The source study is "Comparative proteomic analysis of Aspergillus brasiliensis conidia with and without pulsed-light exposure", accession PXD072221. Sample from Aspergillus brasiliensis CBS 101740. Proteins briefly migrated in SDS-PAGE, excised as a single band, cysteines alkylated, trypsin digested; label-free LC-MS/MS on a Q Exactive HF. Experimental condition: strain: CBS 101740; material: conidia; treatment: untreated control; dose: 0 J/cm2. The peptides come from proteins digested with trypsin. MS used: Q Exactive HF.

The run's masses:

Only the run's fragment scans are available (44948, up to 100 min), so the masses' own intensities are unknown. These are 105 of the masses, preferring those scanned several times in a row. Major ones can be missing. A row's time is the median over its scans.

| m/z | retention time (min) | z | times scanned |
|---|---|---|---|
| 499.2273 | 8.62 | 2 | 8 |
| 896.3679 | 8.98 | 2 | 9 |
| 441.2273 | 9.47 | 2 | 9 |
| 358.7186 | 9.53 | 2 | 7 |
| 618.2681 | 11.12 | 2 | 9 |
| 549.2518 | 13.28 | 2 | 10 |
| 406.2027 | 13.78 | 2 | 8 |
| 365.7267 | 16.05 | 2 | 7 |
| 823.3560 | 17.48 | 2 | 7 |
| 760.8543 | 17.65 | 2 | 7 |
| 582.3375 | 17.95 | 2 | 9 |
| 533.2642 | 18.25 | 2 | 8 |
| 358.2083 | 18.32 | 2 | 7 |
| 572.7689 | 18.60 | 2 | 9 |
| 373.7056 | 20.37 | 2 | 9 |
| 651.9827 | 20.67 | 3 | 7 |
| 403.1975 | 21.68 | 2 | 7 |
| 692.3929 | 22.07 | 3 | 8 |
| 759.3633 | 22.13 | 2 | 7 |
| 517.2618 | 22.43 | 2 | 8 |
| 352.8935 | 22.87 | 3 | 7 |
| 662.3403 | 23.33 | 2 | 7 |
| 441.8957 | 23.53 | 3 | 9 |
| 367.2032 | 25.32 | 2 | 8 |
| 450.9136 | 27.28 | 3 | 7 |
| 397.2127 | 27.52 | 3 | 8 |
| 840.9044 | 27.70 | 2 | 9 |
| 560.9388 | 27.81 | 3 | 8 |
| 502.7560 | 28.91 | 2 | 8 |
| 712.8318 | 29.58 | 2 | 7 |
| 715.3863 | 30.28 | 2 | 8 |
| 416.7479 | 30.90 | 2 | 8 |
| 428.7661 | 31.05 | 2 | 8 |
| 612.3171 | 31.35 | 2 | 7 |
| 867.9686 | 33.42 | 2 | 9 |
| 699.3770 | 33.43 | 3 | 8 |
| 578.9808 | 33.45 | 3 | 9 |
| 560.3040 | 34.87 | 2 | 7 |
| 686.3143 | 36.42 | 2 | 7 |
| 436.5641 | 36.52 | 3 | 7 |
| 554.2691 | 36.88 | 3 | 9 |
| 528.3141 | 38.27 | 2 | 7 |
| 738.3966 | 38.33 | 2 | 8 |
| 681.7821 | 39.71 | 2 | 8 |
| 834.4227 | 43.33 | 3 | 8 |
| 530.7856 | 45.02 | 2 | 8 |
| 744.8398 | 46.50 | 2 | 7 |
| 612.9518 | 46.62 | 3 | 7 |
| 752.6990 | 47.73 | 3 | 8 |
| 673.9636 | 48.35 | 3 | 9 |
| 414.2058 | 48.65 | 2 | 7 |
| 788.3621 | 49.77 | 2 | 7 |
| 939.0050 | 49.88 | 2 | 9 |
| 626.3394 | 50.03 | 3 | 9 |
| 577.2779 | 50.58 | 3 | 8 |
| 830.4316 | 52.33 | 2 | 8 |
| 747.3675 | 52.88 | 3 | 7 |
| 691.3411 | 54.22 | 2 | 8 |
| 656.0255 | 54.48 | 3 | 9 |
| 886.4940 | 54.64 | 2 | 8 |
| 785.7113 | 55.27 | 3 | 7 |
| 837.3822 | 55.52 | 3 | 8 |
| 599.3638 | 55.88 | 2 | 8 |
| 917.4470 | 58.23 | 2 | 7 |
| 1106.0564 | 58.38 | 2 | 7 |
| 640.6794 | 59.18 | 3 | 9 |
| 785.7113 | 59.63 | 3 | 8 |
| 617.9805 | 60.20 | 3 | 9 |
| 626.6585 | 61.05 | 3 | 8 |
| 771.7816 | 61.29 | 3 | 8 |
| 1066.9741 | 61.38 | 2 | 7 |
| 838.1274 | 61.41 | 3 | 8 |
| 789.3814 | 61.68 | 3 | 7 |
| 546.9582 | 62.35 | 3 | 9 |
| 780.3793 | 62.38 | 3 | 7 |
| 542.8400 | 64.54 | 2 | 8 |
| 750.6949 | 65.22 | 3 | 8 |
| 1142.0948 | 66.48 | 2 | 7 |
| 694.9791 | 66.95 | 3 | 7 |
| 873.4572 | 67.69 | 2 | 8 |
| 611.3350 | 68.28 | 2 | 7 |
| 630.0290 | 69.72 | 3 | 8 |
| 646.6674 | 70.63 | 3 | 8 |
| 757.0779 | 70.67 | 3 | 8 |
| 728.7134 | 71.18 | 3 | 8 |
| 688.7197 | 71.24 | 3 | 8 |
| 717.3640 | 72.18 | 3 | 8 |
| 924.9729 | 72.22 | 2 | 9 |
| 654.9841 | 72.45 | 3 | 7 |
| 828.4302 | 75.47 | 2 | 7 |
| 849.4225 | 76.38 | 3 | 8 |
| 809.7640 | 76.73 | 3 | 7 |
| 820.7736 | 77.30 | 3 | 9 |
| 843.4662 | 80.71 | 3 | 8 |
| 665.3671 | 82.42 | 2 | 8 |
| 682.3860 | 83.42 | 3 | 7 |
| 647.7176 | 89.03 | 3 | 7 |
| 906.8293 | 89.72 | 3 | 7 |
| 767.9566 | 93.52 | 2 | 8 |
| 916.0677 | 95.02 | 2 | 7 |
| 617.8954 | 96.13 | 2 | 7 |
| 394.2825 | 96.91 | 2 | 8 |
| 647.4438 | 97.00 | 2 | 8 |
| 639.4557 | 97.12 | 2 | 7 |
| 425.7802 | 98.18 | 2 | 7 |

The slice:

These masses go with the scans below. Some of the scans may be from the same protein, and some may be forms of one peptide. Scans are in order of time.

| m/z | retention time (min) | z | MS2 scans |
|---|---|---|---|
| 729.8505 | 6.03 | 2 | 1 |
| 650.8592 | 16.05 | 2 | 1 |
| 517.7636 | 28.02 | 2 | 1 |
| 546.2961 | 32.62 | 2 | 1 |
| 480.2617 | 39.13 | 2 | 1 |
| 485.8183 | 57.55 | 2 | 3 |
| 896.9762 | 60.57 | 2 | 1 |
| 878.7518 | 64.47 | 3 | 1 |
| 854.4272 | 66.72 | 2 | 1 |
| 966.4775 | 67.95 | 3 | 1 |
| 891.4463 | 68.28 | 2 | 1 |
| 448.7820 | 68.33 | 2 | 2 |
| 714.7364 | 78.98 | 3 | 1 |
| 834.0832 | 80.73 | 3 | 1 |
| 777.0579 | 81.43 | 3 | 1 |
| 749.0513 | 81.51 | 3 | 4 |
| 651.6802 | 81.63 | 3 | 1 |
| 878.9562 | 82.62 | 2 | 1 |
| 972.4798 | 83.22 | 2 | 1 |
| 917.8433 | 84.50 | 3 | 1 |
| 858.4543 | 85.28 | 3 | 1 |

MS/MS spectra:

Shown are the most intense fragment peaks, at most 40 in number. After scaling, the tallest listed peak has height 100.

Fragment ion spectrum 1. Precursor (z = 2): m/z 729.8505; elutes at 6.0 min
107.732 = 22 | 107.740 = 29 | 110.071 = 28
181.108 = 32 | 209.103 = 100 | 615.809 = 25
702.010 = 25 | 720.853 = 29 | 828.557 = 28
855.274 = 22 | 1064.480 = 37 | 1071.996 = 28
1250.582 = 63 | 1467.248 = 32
Top candidate: HASVSGESQAAASTR
Assignment confidence: 60%
What each peak is:
107.732 = 22 n/a | 107.740 = 29 n/a | 110.071 = 28 immonium H
181.108 = 32 a2 | 209.103 = 100 b2 | 615.809 = 25 n/a
702.010 = 25 n/a | 720.853 = 29 prec-H2O 2+ | 828.557 = 28 n/a
855.274 = 22 n/a | 1064.480 = 37 y11 | 1071.996 = 28 n/a
1250.582 = 63 y13 | 1467.248 = 32 n/a

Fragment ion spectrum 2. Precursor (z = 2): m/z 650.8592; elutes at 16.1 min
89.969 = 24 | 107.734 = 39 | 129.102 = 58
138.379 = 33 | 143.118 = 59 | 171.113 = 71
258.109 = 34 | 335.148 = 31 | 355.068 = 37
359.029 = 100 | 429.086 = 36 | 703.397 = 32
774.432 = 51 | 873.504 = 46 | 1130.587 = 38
Top candidate: VAAGEVAGEEIKK
Assignment confidence: 90%
What each peak is:
89.969 = 24 n/a | 107.734 = 39 n/a | 129.102 = 58 y1-H2O
138.379 = 33 n/a | 143.118 = 59 a2 | 171.113 = 71 b2
258.109 = 34 internal-AGE | 335.148 = 31 n/a | 355.068 = 37 n/a
359.029 = 100 n/a | 429.086 = 36 n/a | 703.397 = 32 y6
774.432 = 51 y7 | 873.504 = 46 y8 | 1130.587 = 38 n/a

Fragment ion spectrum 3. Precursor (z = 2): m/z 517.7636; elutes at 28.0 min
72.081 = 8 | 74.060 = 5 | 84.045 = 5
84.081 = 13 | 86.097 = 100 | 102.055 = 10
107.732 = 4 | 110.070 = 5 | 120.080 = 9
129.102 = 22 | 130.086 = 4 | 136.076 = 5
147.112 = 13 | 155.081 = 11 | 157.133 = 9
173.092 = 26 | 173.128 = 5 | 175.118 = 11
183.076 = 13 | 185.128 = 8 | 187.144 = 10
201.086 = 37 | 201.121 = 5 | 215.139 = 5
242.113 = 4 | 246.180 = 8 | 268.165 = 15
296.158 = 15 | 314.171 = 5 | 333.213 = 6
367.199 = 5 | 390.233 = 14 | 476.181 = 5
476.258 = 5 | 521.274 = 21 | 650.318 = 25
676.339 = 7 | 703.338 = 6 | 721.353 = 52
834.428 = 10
Top candidate: EAIAEMGSVK
Assignment confidence: 99%
What each peak is:
72.081 = 8 immonium V | 74.060 = 5 n/a | 84.045 = 5 immonium E-H2O
84.081 = 13 immonium K-NH3 | 86.097 = 100 immonium L/I | 102.055 = 10 a1
107.732 = 4 n/a | 110.070 = 5 n/a | 120.080 = 9 n/a
129.102 = 22 y1-H2O | 130.086 = 4 y1-NH3 | 136.076 = 5 n/a
147.112 = 13 y1 | 155.081 = 11 n/a | 157.133 = 9 internal-AI-CO
173.092 = 26 a2 | 173.128 = 5 n/a | 175.118 = 11 n/a
183.076 = 13 b2-H2O | 185.128 = 8 internal-AI | 187.144 = 10 n/a
201.086 = 37 b2 | 201.121 = 5 n/a | 215.139 = 5 n/a
242.113 = 4 n/a | 246.180 = 8 y2 | 268.165 = 15 n/a
296.158 = 15 b3-H2O | 314.171 = 5 b3 | 333.213 = 6 y3
367.199 = 5 b4-H2O | 390.233 = 14 y4 | 476.181 = 5 n/a
476.258 = 5 n/a | 521.274 = 21 y5 | 650.318 = 25 y6
676.339 = 7 n/a | 703.338 = 6 y7-H2O | 721.353 = 52 y7
834.428 = 10 y8

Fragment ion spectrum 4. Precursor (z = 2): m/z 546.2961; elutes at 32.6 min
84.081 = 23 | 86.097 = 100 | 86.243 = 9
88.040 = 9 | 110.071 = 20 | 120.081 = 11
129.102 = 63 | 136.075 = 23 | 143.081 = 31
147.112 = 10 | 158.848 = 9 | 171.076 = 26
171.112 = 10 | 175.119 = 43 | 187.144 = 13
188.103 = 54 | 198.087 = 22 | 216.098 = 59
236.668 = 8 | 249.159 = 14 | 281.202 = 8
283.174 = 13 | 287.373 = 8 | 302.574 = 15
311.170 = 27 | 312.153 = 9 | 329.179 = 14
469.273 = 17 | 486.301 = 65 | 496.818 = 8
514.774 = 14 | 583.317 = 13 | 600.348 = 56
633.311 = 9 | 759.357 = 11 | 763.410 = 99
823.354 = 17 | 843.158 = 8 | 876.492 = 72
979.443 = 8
Top candidate: NTLYNPTIR
Assignment confidence: 99%
What each peak is:
84.081 = 23 n/a | 86.097 = 100 immonium L/I | 86.243 = 9 n/a
88.040 = 9 n/a | 110.071 = 20 n/a | 120.081 = 11 n/a
129.102 = 63 n/a | 136.075 = 23 immonium Y | 143.081 = 31 n/a
147.112 = 10 n/a | 158.848 = 9 n/a | 171.076 = 26 n/a
171.112 = 10 n/a | 175.119 = 43 y1 | 187.144 = 13 n/a
188.103 = 54 a2 | 198.087 = 22 b2-H2O | 216.098 = 59 b2
236.668 = 8 n/a | 249.159 = 14 n/a | 281.202 = 8 n/a
283.174 = 13 n/a | 287.373 = 8 n/a | 302.574 = 15 n/a
311.170 = 27 b3-H2O | 312.153 = 9 b3-NH3 | 329.179 = 14 b3
469.273 = 17 y4-NH3 | 486.301 = 65 y4 | 496.818 = 8 n/a
514.774 = 14 n/a | 583.317 = 13 y5-NH3 | 600.348 = 56 y5
633.311 = 9 n/a | 759.357 = 11 n/a | 763.410 = 99 y6
823.354 = 17 n/a | 843.158 = 8 n/a | 876.492 = 72 y7
979.443 = 8 n/a

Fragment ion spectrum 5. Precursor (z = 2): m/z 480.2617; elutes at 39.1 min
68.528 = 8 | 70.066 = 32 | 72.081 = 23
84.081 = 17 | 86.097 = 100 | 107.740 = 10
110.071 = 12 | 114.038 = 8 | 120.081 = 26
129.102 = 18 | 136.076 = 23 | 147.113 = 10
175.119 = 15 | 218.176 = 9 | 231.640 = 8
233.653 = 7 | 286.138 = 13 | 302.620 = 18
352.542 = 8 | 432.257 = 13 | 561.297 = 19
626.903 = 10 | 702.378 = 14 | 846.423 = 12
Top candidate: IGDIESLGR
Assignment confidence: 99%
What each peak is:
68.528 = 8 n/a | 70.066 = 32 n/a | 72.081 = 23 n/a
84.081 = 17 n/a | 86.097 = 100 immonium L/I | 107.740 = 10 n/a
110.071 = 12 n/a | 114.038 = 8 n/a | 120.081 = 26 n/a
129.102 = 18 n/a | 136.076 = 23 n/a | 147.113 = 10 n/a
175.119 = 15 y1 | 218.176 = 9 n/a | 231.640 = 8 n/a
233.653 = 7 n/a | 286.138 = 13 b3 | 302.620 = 18 n/a
352.542 = 8 n/a | 432.257 = 13 y4 | 561.297 = 19 y5
626.903 = 10 n/a | 702.378 = 14 n/a | 846.423 = 12 y8

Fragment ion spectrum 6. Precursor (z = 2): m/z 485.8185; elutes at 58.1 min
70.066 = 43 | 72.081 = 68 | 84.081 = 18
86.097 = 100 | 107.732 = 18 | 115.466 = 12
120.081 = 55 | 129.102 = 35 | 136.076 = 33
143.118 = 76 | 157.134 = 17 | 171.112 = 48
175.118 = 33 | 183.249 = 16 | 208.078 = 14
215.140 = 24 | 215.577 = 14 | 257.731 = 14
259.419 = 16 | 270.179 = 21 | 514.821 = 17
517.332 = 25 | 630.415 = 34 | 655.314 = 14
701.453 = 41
Top candidate: GLVALGTLVK
Assignment confidence: 90%
What each peak is:
70.066 = 43 n/a | 72.081 = 68 immonium V | 84.081 = 18 immonium K-NH3
86.097 = 100 immonium L/I | 107.732 = 18 n/a | 115.466 = 12 n/a
120.081 = 55 n/a | 129.102 = 35 y1-H2O | 136.076 = 33 n/a
143.118 = 76 a2 | 157.134 = 17 n/a | 171.112 = 48 b2
175.118 = 33 n/a | 183.249 = 16 n/a | 208.078 = 14 n/a
215.140 = 24 internal-TL | 215.577 = 14 n/a | 257.731 = 14 n/a
259.419 = 16 n/a | 270.179 = 21 b3 | 514.821 = 17 n/a
517.332 = 25 y5 | 630.415 = 34 y6 | 655.314 = 14 n/a
701.453 = 41 y7

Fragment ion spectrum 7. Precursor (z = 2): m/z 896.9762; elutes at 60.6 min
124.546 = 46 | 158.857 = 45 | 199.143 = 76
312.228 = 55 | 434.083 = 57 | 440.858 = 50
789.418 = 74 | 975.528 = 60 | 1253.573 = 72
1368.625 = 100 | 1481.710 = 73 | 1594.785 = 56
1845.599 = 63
Top candidate: VVLLDYDSVQNTAVTR
Assignment confidence: 90%
What each peak is:
124.546 = 46 n/a | 158.857 = 45 n/a | 199.143 = 76 b2
312.228 = 55 b3 | 434.083 = 57 n/a | 440.858 = 50 n/a
789.418 = 74 y7 | 975.528 = 60 y9 | 1253.573 = 72 n/a
1368.625 = 100 y12 | 1481.710 = 73 y13 | 1594.785 = 56 y14
1845.599 = 63 n/a

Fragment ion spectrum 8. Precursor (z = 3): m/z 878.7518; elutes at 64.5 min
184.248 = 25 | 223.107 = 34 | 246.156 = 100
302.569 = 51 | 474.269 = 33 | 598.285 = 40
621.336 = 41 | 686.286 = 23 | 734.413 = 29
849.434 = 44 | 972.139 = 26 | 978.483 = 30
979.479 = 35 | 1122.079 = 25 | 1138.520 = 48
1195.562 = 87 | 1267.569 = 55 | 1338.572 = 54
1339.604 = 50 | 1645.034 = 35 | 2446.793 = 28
Top candidate: VNGRPGGIEEADVAEC(cam)EDLFLDAR isolated at M+2
Assignment confidence: 90%
What each peak is:
184.248 = 25 n/a | 223.107 = 34 n/a | 246.156 = 100 y2
302.569 = 51 n/a | 474.269 = 33 y4 | 598.285 = 40 b12 2+
621.336 = 41 y5 | 686.286 = 23 n/a | 734.413 = 29 y6
849.434 = 44 y7 | 972.139 = 26 n/a | 978.483 = 30 y8
979.479 = 35 y8 13C | 1122.079 = 25 n/a | 1138.520 = 48 y9
1195.562 = 87 b12 | 1267.569 = 55 y10 | 1338.572 = 54 n/a
1339.604 = 50 n/a | 1645.034 = 35 n/a | 2446.793 = 28 n/a

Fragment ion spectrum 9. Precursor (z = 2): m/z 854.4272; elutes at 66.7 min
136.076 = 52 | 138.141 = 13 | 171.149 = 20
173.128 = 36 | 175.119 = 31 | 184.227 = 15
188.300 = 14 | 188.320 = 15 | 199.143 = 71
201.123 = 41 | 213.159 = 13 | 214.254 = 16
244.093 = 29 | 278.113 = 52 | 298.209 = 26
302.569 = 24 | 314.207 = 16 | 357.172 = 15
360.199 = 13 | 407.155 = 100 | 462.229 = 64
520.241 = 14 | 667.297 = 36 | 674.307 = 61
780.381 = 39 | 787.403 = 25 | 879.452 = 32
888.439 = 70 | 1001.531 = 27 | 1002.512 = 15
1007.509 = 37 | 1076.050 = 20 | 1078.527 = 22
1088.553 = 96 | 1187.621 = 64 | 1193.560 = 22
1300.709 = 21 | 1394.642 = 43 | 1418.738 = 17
Top candidate: SILSNDAQVLC(cam)FGQR
Assignment confidence: 99%
What each peak is:
136.076 = 52 n/a | 138.141 = 13 n/a | 171.149 = 20 n/a
173.128 = 36 a2 | 175.119 = 31 y1 | 184.227 = 15 n/a
188.300 = 14 n/a | 188.320 = 15 n/a | 199.143 = 71 n/a
201.123 = 41 b2 | 213.159 = 13 n/a | 214.254 = 16 n/a
244.093 = 29 n/a | 278.113 = 52 n/a | 298.209 = 26 n/a
302.569 = 24 n/a | 314.207 = 16 b3 | 357.172 = 15 n/a
360.199 = 13 y3 | 407.155 = 100 n/a | 462.229 = 64 n/a
520.241 = 14 n/a | 667.297 = 36 y5 | 674.307 = 61 n/a
780.381 = 39 y6 | 787.403 = 25 n/a | 879.452 = 32 y7
888.439 = 70 n/a | 1001.531 = 27 n/a | 1002.512 = 15 n/a
1007.509 = 37 y8 | 1076.050 = 20 n/a | 1078.527 = 22 n/a
1088.553 = 96 n/a | 1187.621 = 64 n/a | 1193.560 = 22 y10
1300.709 = 21 n/a | 1394.642 = 43 y12 | 1418.738 = 17 n/a

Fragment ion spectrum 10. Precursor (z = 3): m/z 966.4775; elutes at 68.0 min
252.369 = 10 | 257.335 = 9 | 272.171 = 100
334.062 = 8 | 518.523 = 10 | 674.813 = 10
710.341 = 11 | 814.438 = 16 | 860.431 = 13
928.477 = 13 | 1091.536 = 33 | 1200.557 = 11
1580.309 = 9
Top candidate: NSEPYRIPADGFATSTVYNGVSLADPR
Assignment confidence: 60%
What each peak is:
252.369 = 10 n/a | 257.335 = 9 n/a | 272.171 = 100 y2
334.062 = 8 n/a | 518.523 = 10 n/a | 674.813 = 10 n/a
710.341 = 11 n/a | 814.438 = 16 y8 | 860.431 = 13 b7
928.477 = 13 y9 | 1091.536 = 33 y10 | 1200.557 = 11 b11
1580.309 = 9 n/a

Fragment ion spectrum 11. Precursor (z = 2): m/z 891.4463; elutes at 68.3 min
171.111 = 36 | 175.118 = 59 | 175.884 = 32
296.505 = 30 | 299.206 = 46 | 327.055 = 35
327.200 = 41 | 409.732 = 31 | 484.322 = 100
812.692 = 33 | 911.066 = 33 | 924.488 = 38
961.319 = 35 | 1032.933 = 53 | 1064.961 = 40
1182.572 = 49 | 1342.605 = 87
Top candidate: IGVGIC(cam)EENYYPLVR
Assignment confidence: 99%
What each peak is:
171.111 = 36 b2 | 175.118 = 59 y1 | 175.884 = 32 n/a
296.505 = 30 n/a | 299.206 = 46 a4 | 327.055 = 35 n/a
327.200 = 41 b4 | 409.732 = 31 n/a | 484.322 = 100 y4
812.692 = 33 n/a | 911.066 = 33 n/a | 924.488 = 38 y7
961.319 = 35 n/a | 1032.933 = 53 n/a | 1064.961 = 40 n/a
1182.572 = 49 y9 | 1342.605 = 87 y10

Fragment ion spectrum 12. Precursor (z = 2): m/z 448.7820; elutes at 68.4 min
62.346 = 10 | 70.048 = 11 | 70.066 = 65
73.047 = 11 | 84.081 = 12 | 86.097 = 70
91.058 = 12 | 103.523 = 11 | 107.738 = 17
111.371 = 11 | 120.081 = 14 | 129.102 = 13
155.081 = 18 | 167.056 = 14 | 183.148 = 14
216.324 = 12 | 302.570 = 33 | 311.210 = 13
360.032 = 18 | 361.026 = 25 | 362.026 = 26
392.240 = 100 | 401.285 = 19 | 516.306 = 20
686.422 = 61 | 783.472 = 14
Top candidate: LPGLDLLR
Assignment confidence: 98%
What each peak is:
62.346 = 10 n/a | 70.048 = 11 n/a | 70.066 = 65 immonium P
73.047 = 11 n/a | 84.081 = 12 n/a | 86.097 = 70 immonium L/I
91.058 = 12 n/a | 103.523 = 11 n/a | 107.738 = 17 n/a
111.371 = 11 n/a | 120.081 = 14 n/a | 129.102 = 13 n/a
155.081 = 18 internal-PG | 167.056 = 14 n/a | 183.148 = 14 a2
216.324 = 12 n/a | 302.570 = 33 n/a | 311.210 = 13 n/a
360.032 = 18 n/a | 361.026 = 25 n/a | 362.026 = 26 n/a
392.240 = 100 y7 2+ | 401.285 = 19 y3 | 516.306 = 20 y4
686.422 = 61 y6 | 783.472 = 14 y7

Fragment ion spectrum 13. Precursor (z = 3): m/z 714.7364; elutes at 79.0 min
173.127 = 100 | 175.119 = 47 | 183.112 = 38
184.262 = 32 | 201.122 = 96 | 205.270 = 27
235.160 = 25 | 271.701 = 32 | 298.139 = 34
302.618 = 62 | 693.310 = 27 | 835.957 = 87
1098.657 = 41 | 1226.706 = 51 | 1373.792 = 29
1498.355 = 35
Top candidate: TVVTAPAEFQGDVIALLNKR
Assignment confidence: 90%
What each peak is:
173.127 = 100 a2 | 175.119 = 47 y1 | 183.112 = 38 b2-H2O
184.262 = 32 n/a | 201.122 = 96 b2 | 205.270 = 27 n/a
235.160 = 25 n/a | 271.701 = 32 n/a | 298.139 = 34 internal-PAE
302.618 = 62 n/a | 693.310 = 27 n/a | 835.957 = 87 y15 2+
1098.657 = 41 y10 | 1226.706 = 51 y11 | 1373.792 = 29 y12
1498.355 = 35 n/a

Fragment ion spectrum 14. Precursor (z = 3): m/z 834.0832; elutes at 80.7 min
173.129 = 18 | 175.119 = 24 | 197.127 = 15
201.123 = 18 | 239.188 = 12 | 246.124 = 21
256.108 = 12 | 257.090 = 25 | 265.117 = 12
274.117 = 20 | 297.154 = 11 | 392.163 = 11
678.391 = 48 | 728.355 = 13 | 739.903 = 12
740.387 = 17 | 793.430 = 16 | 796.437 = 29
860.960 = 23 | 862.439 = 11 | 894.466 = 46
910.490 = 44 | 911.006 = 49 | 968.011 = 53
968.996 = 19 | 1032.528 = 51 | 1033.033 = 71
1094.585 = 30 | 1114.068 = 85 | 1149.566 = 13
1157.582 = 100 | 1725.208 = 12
Top candidate: WSYEDVEIRDISLTDYVQIR
Assignment confidence: 99%
What each peak is:
173.129 = 18 internal-IS-CO | 175.119 = 24 y1 | 197.127 = 15 n/a
201.123 = 18 internal-IS | 239.188 = 12 n/a | 246.124 = 21 a2
256.108 = 12 b2-H2O | 257.090 = 25 n/a | 265.117 = 12 n/a
274.117 = 20 b2 | 297.154 = 11 n/a | 392.163 = 11 n/a
678.391 = 48 y5 | 728.355 = 13 n/a | 739.903 = 12 y12 2+
740.387 = 17 n/a | 793.430 = 16 y6 | 796.437 = 29 y13 2+
860.960 = 23 y14 2+ | 862.439 = 11 n/a | 894.466 = 46 y7
910.490 = 44 y15 2+ | 911.006 = 49 n/a | 968.011 = 53 y16 2+
968.996 = 19 n/a | 1032.528 = 51 y17 2+ | 1033.033 = 71 y17 2+ 13C
1094.585 = 30 y9 | 1114.068 = 85 y18 2+ | 1149.566 = 13 n/a
1157.582 = 100 y19 2+ | 1725.208 = 12 n/a

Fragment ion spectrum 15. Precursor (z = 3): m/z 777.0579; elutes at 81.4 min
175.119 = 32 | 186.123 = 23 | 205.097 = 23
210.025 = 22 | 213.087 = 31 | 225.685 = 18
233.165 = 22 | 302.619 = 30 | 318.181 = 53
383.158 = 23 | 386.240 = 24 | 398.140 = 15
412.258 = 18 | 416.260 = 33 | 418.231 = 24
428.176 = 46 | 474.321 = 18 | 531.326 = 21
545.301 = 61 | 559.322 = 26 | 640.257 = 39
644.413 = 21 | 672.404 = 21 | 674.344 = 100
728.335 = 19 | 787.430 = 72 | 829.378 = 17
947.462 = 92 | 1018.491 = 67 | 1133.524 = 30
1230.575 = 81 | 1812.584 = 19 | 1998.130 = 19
Top candidate: FGLLAGLPTDNPDAC(cam)LEEIQR
Assignment confidence: 99%
What each peak is:
175.119 = 32 y1 | 186.123 = 23 n/a | 205.097 = 23 b2
210.025 = 22 n/a | 213.087 = 31 internal-PD | 225.685 = 18 n/a
233.165 = 22 n/a | 302.619 = 30 n/a | 318.181 = 53 b3
383.158 = 23 n/a | 386.240 = 24 n/a | 398.140 = 15 n/a
412.258 = 18 n/a | 416.260 = 33 y3 | 418.231 = 24 n/a
428.176 = 46 internal-PTDN | 474.321 = 18 n/a | 531.326 = 21 a6
545.301 = 61 y4 | 559.322 = 26 b6 | 640.257 = 39 internal-PTDNPD
644.413 = 21 a7 | 672.404 = 21 b7 | 674.344 = 100 y5
728.335 = 19 n/a | 787.430 = 72 y6 | 829.378 = 17 y14 2+
947.462 = 92 y7 | 1018.491 = 67 y8 | 1133.524 = 30 y9
1230.575 = 81 y10 | 1812.584 = 19 n/a | 1998.130 = 19 n/a

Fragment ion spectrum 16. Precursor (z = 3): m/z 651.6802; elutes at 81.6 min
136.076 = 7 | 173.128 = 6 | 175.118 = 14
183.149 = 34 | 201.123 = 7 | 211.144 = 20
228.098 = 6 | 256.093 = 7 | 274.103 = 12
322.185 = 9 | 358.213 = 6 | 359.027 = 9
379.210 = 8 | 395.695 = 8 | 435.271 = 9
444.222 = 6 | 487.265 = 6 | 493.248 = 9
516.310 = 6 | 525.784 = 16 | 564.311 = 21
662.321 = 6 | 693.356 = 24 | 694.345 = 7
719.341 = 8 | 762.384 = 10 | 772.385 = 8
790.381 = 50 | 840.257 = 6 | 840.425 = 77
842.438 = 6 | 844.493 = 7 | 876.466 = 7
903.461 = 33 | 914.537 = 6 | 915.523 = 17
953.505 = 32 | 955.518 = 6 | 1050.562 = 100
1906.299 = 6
Top candidate: LQHGGPEALPLFEELFR
Assignment confidence: 99%
What each peak is:
136.076 = 7 n/a | 173.128 = 6 n/a | 175.118 = 14 y1
183.149 = 34 internal-LP-CO | 201.123 = 7 n/a | 211.144 = 20 internal-LP
228.098 = 6 n/a | 256.093 = 7 n/a | 274.103 = 12 n/a
322.185 = 9 y2 | 358.213 = 6 internal-PLF | 359.027 = 9 n/a
379.210 = 8 b3 | 395.695 = 8 b8 2+ | 435.271 = 9 y3
444.222 = 6 n/a | 487.265 = 6 n/a | 493.248 = 9 b5
516.310 = 6 n/a | 525.784 = 16 y8 2+ | 564.311 = 21 y4
662.321 = 6 n/a | 693.356 = 24 y5 | 694.345 = 7 n/a
719.341 = 8 b7 | 762.384 = 10 a8 | 772.385 = 8 n/a
790.381 = 50 b8 | 840.257 = 6 n/a | 840.425 = 77 y6
842.438 = 6 n/a | 844.493 = 7 n/a | 876.466 = 7 n/a
903.461 = 33 b9 | 914.537 = 6 n/a | 915.523 = 17 n/a
953.505 = 32 y7 | 955.518 = 6 n/a | 1050.562 = 100 y8
1906.299 = 6 n/a

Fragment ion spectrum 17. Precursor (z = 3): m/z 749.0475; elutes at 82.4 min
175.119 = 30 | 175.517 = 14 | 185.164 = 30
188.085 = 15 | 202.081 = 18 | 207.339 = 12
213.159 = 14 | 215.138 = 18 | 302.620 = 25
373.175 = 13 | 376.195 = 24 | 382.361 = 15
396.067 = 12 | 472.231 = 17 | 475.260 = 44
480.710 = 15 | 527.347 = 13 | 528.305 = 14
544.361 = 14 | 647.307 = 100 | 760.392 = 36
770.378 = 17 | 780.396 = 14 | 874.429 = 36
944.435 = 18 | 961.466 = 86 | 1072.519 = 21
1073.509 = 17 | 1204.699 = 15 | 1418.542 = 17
Top candidate: VLDTVGTDVGDLVSNLGDVSNR
Assignment confidence: 99%
What each peak is:
175.119 = 30 y1 | 175.517 = 14 n/a | 185.164 = 30 a2
188.085 = 15 n/a | 202.081 = 18 internal-SN | 207.339 = 12 n/a
213.159 = 14 b2 | 215.138 = 18 n/a | 302.620 = 25 n/a
373.175 = 13 n/a | 376.195 = 24 y3 | 382.361 = 15 n/a
396.067 = 12 n/a | 472.231 = 17 y9-H2O 2+ | 475.260 = 44 y4
480.710 = 15 n/a | 527.347 = 13 n/a | 528.305 = 14 b5
544.361 = 14 n/a | 647.307 = 100 y6 | 760.392 = 36 y7
770.378 = 17 n/a | 780.396 = 14 y15 2+ | 874.429 = 36 y8
944.435 = 18 y9-NH3 | 961.466 = 86 y9 | 1072.519 = 21 b11
1073.509 = 17 n/a | 1204.699 = 15 n/a | 1418.542 = 17 n/a

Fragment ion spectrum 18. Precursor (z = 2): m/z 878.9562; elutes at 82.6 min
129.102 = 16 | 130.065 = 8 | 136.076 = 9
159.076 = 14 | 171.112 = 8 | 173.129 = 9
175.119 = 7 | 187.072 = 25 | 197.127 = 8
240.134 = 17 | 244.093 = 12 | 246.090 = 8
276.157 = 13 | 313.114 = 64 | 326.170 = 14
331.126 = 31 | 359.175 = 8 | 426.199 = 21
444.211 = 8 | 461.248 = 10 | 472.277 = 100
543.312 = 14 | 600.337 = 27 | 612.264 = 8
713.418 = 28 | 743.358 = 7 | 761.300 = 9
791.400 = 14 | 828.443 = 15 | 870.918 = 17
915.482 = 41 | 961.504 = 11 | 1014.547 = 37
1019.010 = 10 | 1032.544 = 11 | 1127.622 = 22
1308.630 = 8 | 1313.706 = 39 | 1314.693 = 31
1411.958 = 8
Top candidate: DAGSIGELVSDLGAPVEK
Assignment confidence: 99%
What each peak is:
129.102 = 16 y1-H2O | 130.065 = 8 n/a | 136.076 = 9 n/a
159.076 = 14 a2 | 171.112 = 8 internal-IG | 173.129 = 9 n/a
175.119 = 7 n/a | 187.072 = 25 b2 | 197.127 = 8 internal-PV
240.134 = 17 n/a | 244.093 = 12 b3 | 246.090 = 8 n/a
276.157 = 13 y2 | 313.114 = 64 b4-H2O | 326.170 = 14 internal-PVE
331.126 = 31 b4 | 359.175 = 8 n/a | 426.199 = 21 b5-H2O
444.211 = 8 b5 | 461.248 = 10 n/a | 472.277 = 100 y4
543.312 = 14 y5 | 600.337 = 27 y6 | 612.264 = 8 b7-H2O
713.418 = 28 y7 | 743.358 = 7 b8 | 761.300 = 9 n/a
791.400 = 14 n/a | 828.443 = 15 y8 | 870.918 = 17 n/a
915.482 = 41 y9 | 961.504 = 11 n/a | 1014.547 = 37 y10
1019.010 = 10 n/a | 1032.544 = 11 n/a | 1127.622 = 22 y11
1308.630 = 8 n/a | 1313.706 = 39 y13 | 1314.693 = 31 n/a
1411.958 = 8 n/a

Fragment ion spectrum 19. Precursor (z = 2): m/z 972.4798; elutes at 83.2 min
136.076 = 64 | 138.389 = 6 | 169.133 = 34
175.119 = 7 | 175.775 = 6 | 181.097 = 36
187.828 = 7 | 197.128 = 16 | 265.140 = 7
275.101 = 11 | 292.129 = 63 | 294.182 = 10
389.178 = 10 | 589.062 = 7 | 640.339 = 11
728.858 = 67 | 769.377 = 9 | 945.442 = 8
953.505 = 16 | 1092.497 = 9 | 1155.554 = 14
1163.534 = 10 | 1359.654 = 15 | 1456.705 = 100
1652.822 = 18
Top candidate: YQPVPGFSDALEQFAFK
Assignment confidence: 99%
What each peak is:
136.076 = 64 immonium Y | 138.389 = 6 n/a | 169.133 = 34 internal-PV-CO
175.119 = 7 n/a | 175.775 = 6 n/a | 181.097 = 36 n/a
187.828 = 7 n/a | 197.128 = 16 internal-PV | 265.140 = 7 n/a
275.101 = 11 b2-NH3 | 292.129 = 63 b2 | 294.182 = 10 y2
389.178 = 10 b3 | 589.062 = 7 n/a | 640.339 = 11 y5
728.858 = 67 y13 2+ | 769.377 = 9 y6 | 945.442 = 8 n/a
953.505 = 16 y8 | 1092.497 = 9 n/a | 1155.554 = 14 y10
1163.534 = 10 n/a | 1359.654 = 15 y12 | 1456.705 = 100 y13
1652.822 = 18 y15

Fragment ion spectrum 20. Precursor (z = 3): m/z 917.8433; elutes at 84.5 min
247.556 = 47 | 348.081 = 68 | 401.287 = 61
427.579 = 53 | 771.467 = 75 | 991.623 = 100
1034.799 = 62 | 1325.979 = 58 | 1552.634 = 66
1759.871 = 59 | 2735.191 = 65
Top candidate: LKIPAAAVQVPIGAEDEFEGVVDLLR isolated at M+2
Assignment confidence: 60%
What each peak is:
247.556 = 47 n/a | 348.081 = 68 n/a | 401.287 = 61 y3
427.579 = 53 n/a | 771.467 = 75 y7 | 991.623 = 100 b10
1034.799 = 62 n/a | 1325.979 = 58 n/a | 1552.634 = 66 n/a
1759.871 = 59 n/a | 2735.191 = 65 n/a

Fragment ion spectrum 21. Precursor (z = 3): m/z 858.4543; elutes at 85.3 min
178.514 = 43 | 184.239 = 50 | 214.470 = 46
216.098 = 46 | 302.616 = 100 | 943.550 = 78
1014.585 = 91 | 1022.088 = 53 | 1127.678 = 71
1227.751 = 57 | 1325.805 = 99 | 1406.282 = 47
Top candidate: SQDAEVGDGTTSVVVLAGEILKEVR isolated at M+1
Assignment confidence: 60%
What each peak is:
178.514 = 43 n/a | 184.239 = 50 n/a | 214.470 = 46 n/a
216.098 = 46 b2 | 302.616 = 100 n/a | 943.550 = 78 y8
1014.585 = 91 y9 | 1022.088 = 53 n/a | 1127.678 = 71 y10
1227.751 = 57 n/a | 1325.805 = 99 y12 | 1406.282 = 47 n/a

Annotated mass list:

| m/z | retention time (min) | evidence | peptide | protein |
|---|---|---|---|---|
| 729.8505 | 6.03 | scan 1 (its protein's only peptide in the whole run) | HASVSGESQAAASTR (uncertain) | PSP1 C-terminal domain-containing protein (A0A1L9UU31), if the peptide is right (rests on one peptide) |
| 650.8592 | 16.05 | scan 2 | VAAGEVAGEEIKK | Cytochrome b-c1 complex subunit 2, mitochondrial (A0A1L9UC73) |
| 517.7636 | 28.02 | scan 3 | EAIAEMGSVK | Small ribosomal subunit protein uS7 domain-containing protein (A0A1L9URN2) |
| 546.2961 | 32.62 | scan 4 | NTLYNPTIR | Eukaryotic translation initiation factor 3 subunit L (A0A1L9UJP0) |
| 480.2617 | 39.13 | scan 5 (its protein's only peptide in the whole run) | IGDIESLGR | Uncharacterized protein (A0A1L9UWZ8) (rests on one peptide) |
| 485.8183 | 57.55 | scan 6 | GLVALGTLVK | PUL domain-containing protein (A0A1L9U8E3) |
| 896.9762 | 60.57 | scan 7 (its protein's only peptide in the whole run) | VVLLDYDSVQNTAVTR | Cytidyltransferase-like domain-containing protein (A0A1L9UHP8) (rests on one peptide) |
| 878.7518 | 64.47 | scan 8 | VNGRPGGIEEADVAEC(cam)EDLFLDAR isolated at M+2 | RuvB-like helicase (A0A1L9UH03) |
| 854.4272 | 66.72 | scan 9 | SILSNDAQVLC(cam)FGQR | Ribose 5-phosphate isomerase (A0A1L9UXU9) |
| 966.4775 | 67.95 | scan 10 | NSEPYRIPADGFATSTVYNGVSLADPR (uncertain) | 6-methylsalicylate decarboxylase (A0A1L9U3N5), if the peptide is right |
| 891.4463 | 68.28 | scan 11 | IGVGIC(cam)EENYYPLVR | CN hydrolase domain-containing protein (A0A1L9UNU4) |
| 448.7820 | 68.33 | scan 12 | LPGLDLLR | PUL domain-containing protein (A0A1L9U8E3) |
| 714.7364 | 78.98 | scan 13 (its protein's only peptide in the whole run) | TVVTAPAEFQGDVIALLNKR | MEF1 (rests on one peptide) |
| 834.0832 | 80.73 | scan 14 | WSYEDVEIRDISLTDYVQIR | Small ribosomal subunit protein uS7 domain-containing protein (A0A1L9URN2) |
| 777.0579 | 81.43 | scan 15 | FGLLAGLPTDNPDAC(cam)LEEIQR | 6-methylsalicylate decarboxylase (A0A1L9U3N5) |
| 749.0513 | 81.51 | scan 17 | VLDTVGTDVGDLVSNLGDVSNR | Uncharacterized protein (A0A1L9UM30) |
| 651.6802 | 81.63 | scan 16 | LQHGGPEALPLFEELFR | Eukaryotic translation initiation factor 3 subunit L (A0A1L9UJP0) |
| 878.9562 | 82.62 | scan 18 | DAGSIGELVSDLGAPVEK | Uncharacterized protein (A0A1L9UM30) |
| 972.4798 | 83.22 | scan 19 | YQPVPGFSDALEQFAFK | Cytochrome b-c1 complex subunit 2, mitochondrial (A0A1L9UC73) |
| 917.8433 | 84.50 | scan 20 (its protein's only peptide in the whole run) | LKIPAAAVQVPIGAEDEFEGVVDLLR isolated at M+2 (uncertain) | MEF1, if the peptide is right (rests on one peptide) |
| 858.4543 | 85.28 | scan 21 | SQDAEVGDGTTSVVVLAGEILKEVR isolated at M+1 (uncertain) | T-complex protein 1 subunit eta (A0A1L9UGA7), if the peptide is right |

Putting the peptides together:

- Scans 2 and 19: 2 peptides of Cytochrome b-c1 complex subunit 2, mitochondrial (ASPBRDRAFT_56991, A0A1L9UC73). These scans cover residues 73-89 and 363-375 of its 459 residues.
- Scans 3 and 14: 2 peptides of Small ribosomal subunit protein uS7 domain-containing protein (ASPBRDRAFT_72734, A0A1L9URN2). These scans cover residues 22-31 and 36-55 of its 215 residues.
- Scans 4 and 16: 2 peptides of Eukaryotic translation initiation factor 3 subunit L (ASPBRDRAFT_65600, A0A1L9UJP0). These scans cover residues 326-342 and 379-387 of its 476 residues.
- Scans 6 and 12: 2 peptides of PUL domain-containing protein (ASPBRDRAFT_134434, A0A1L9U8E3). These scans cover residues 584-591 and 728-737 of its 782 residues.
- Scans 17 and 18: 2 peptides of Uncharacterized protein (ASPBRDRAFT_42357, A0A1L9UM30). These scans cover residues 404-421 and 535-556 of its 603 residues.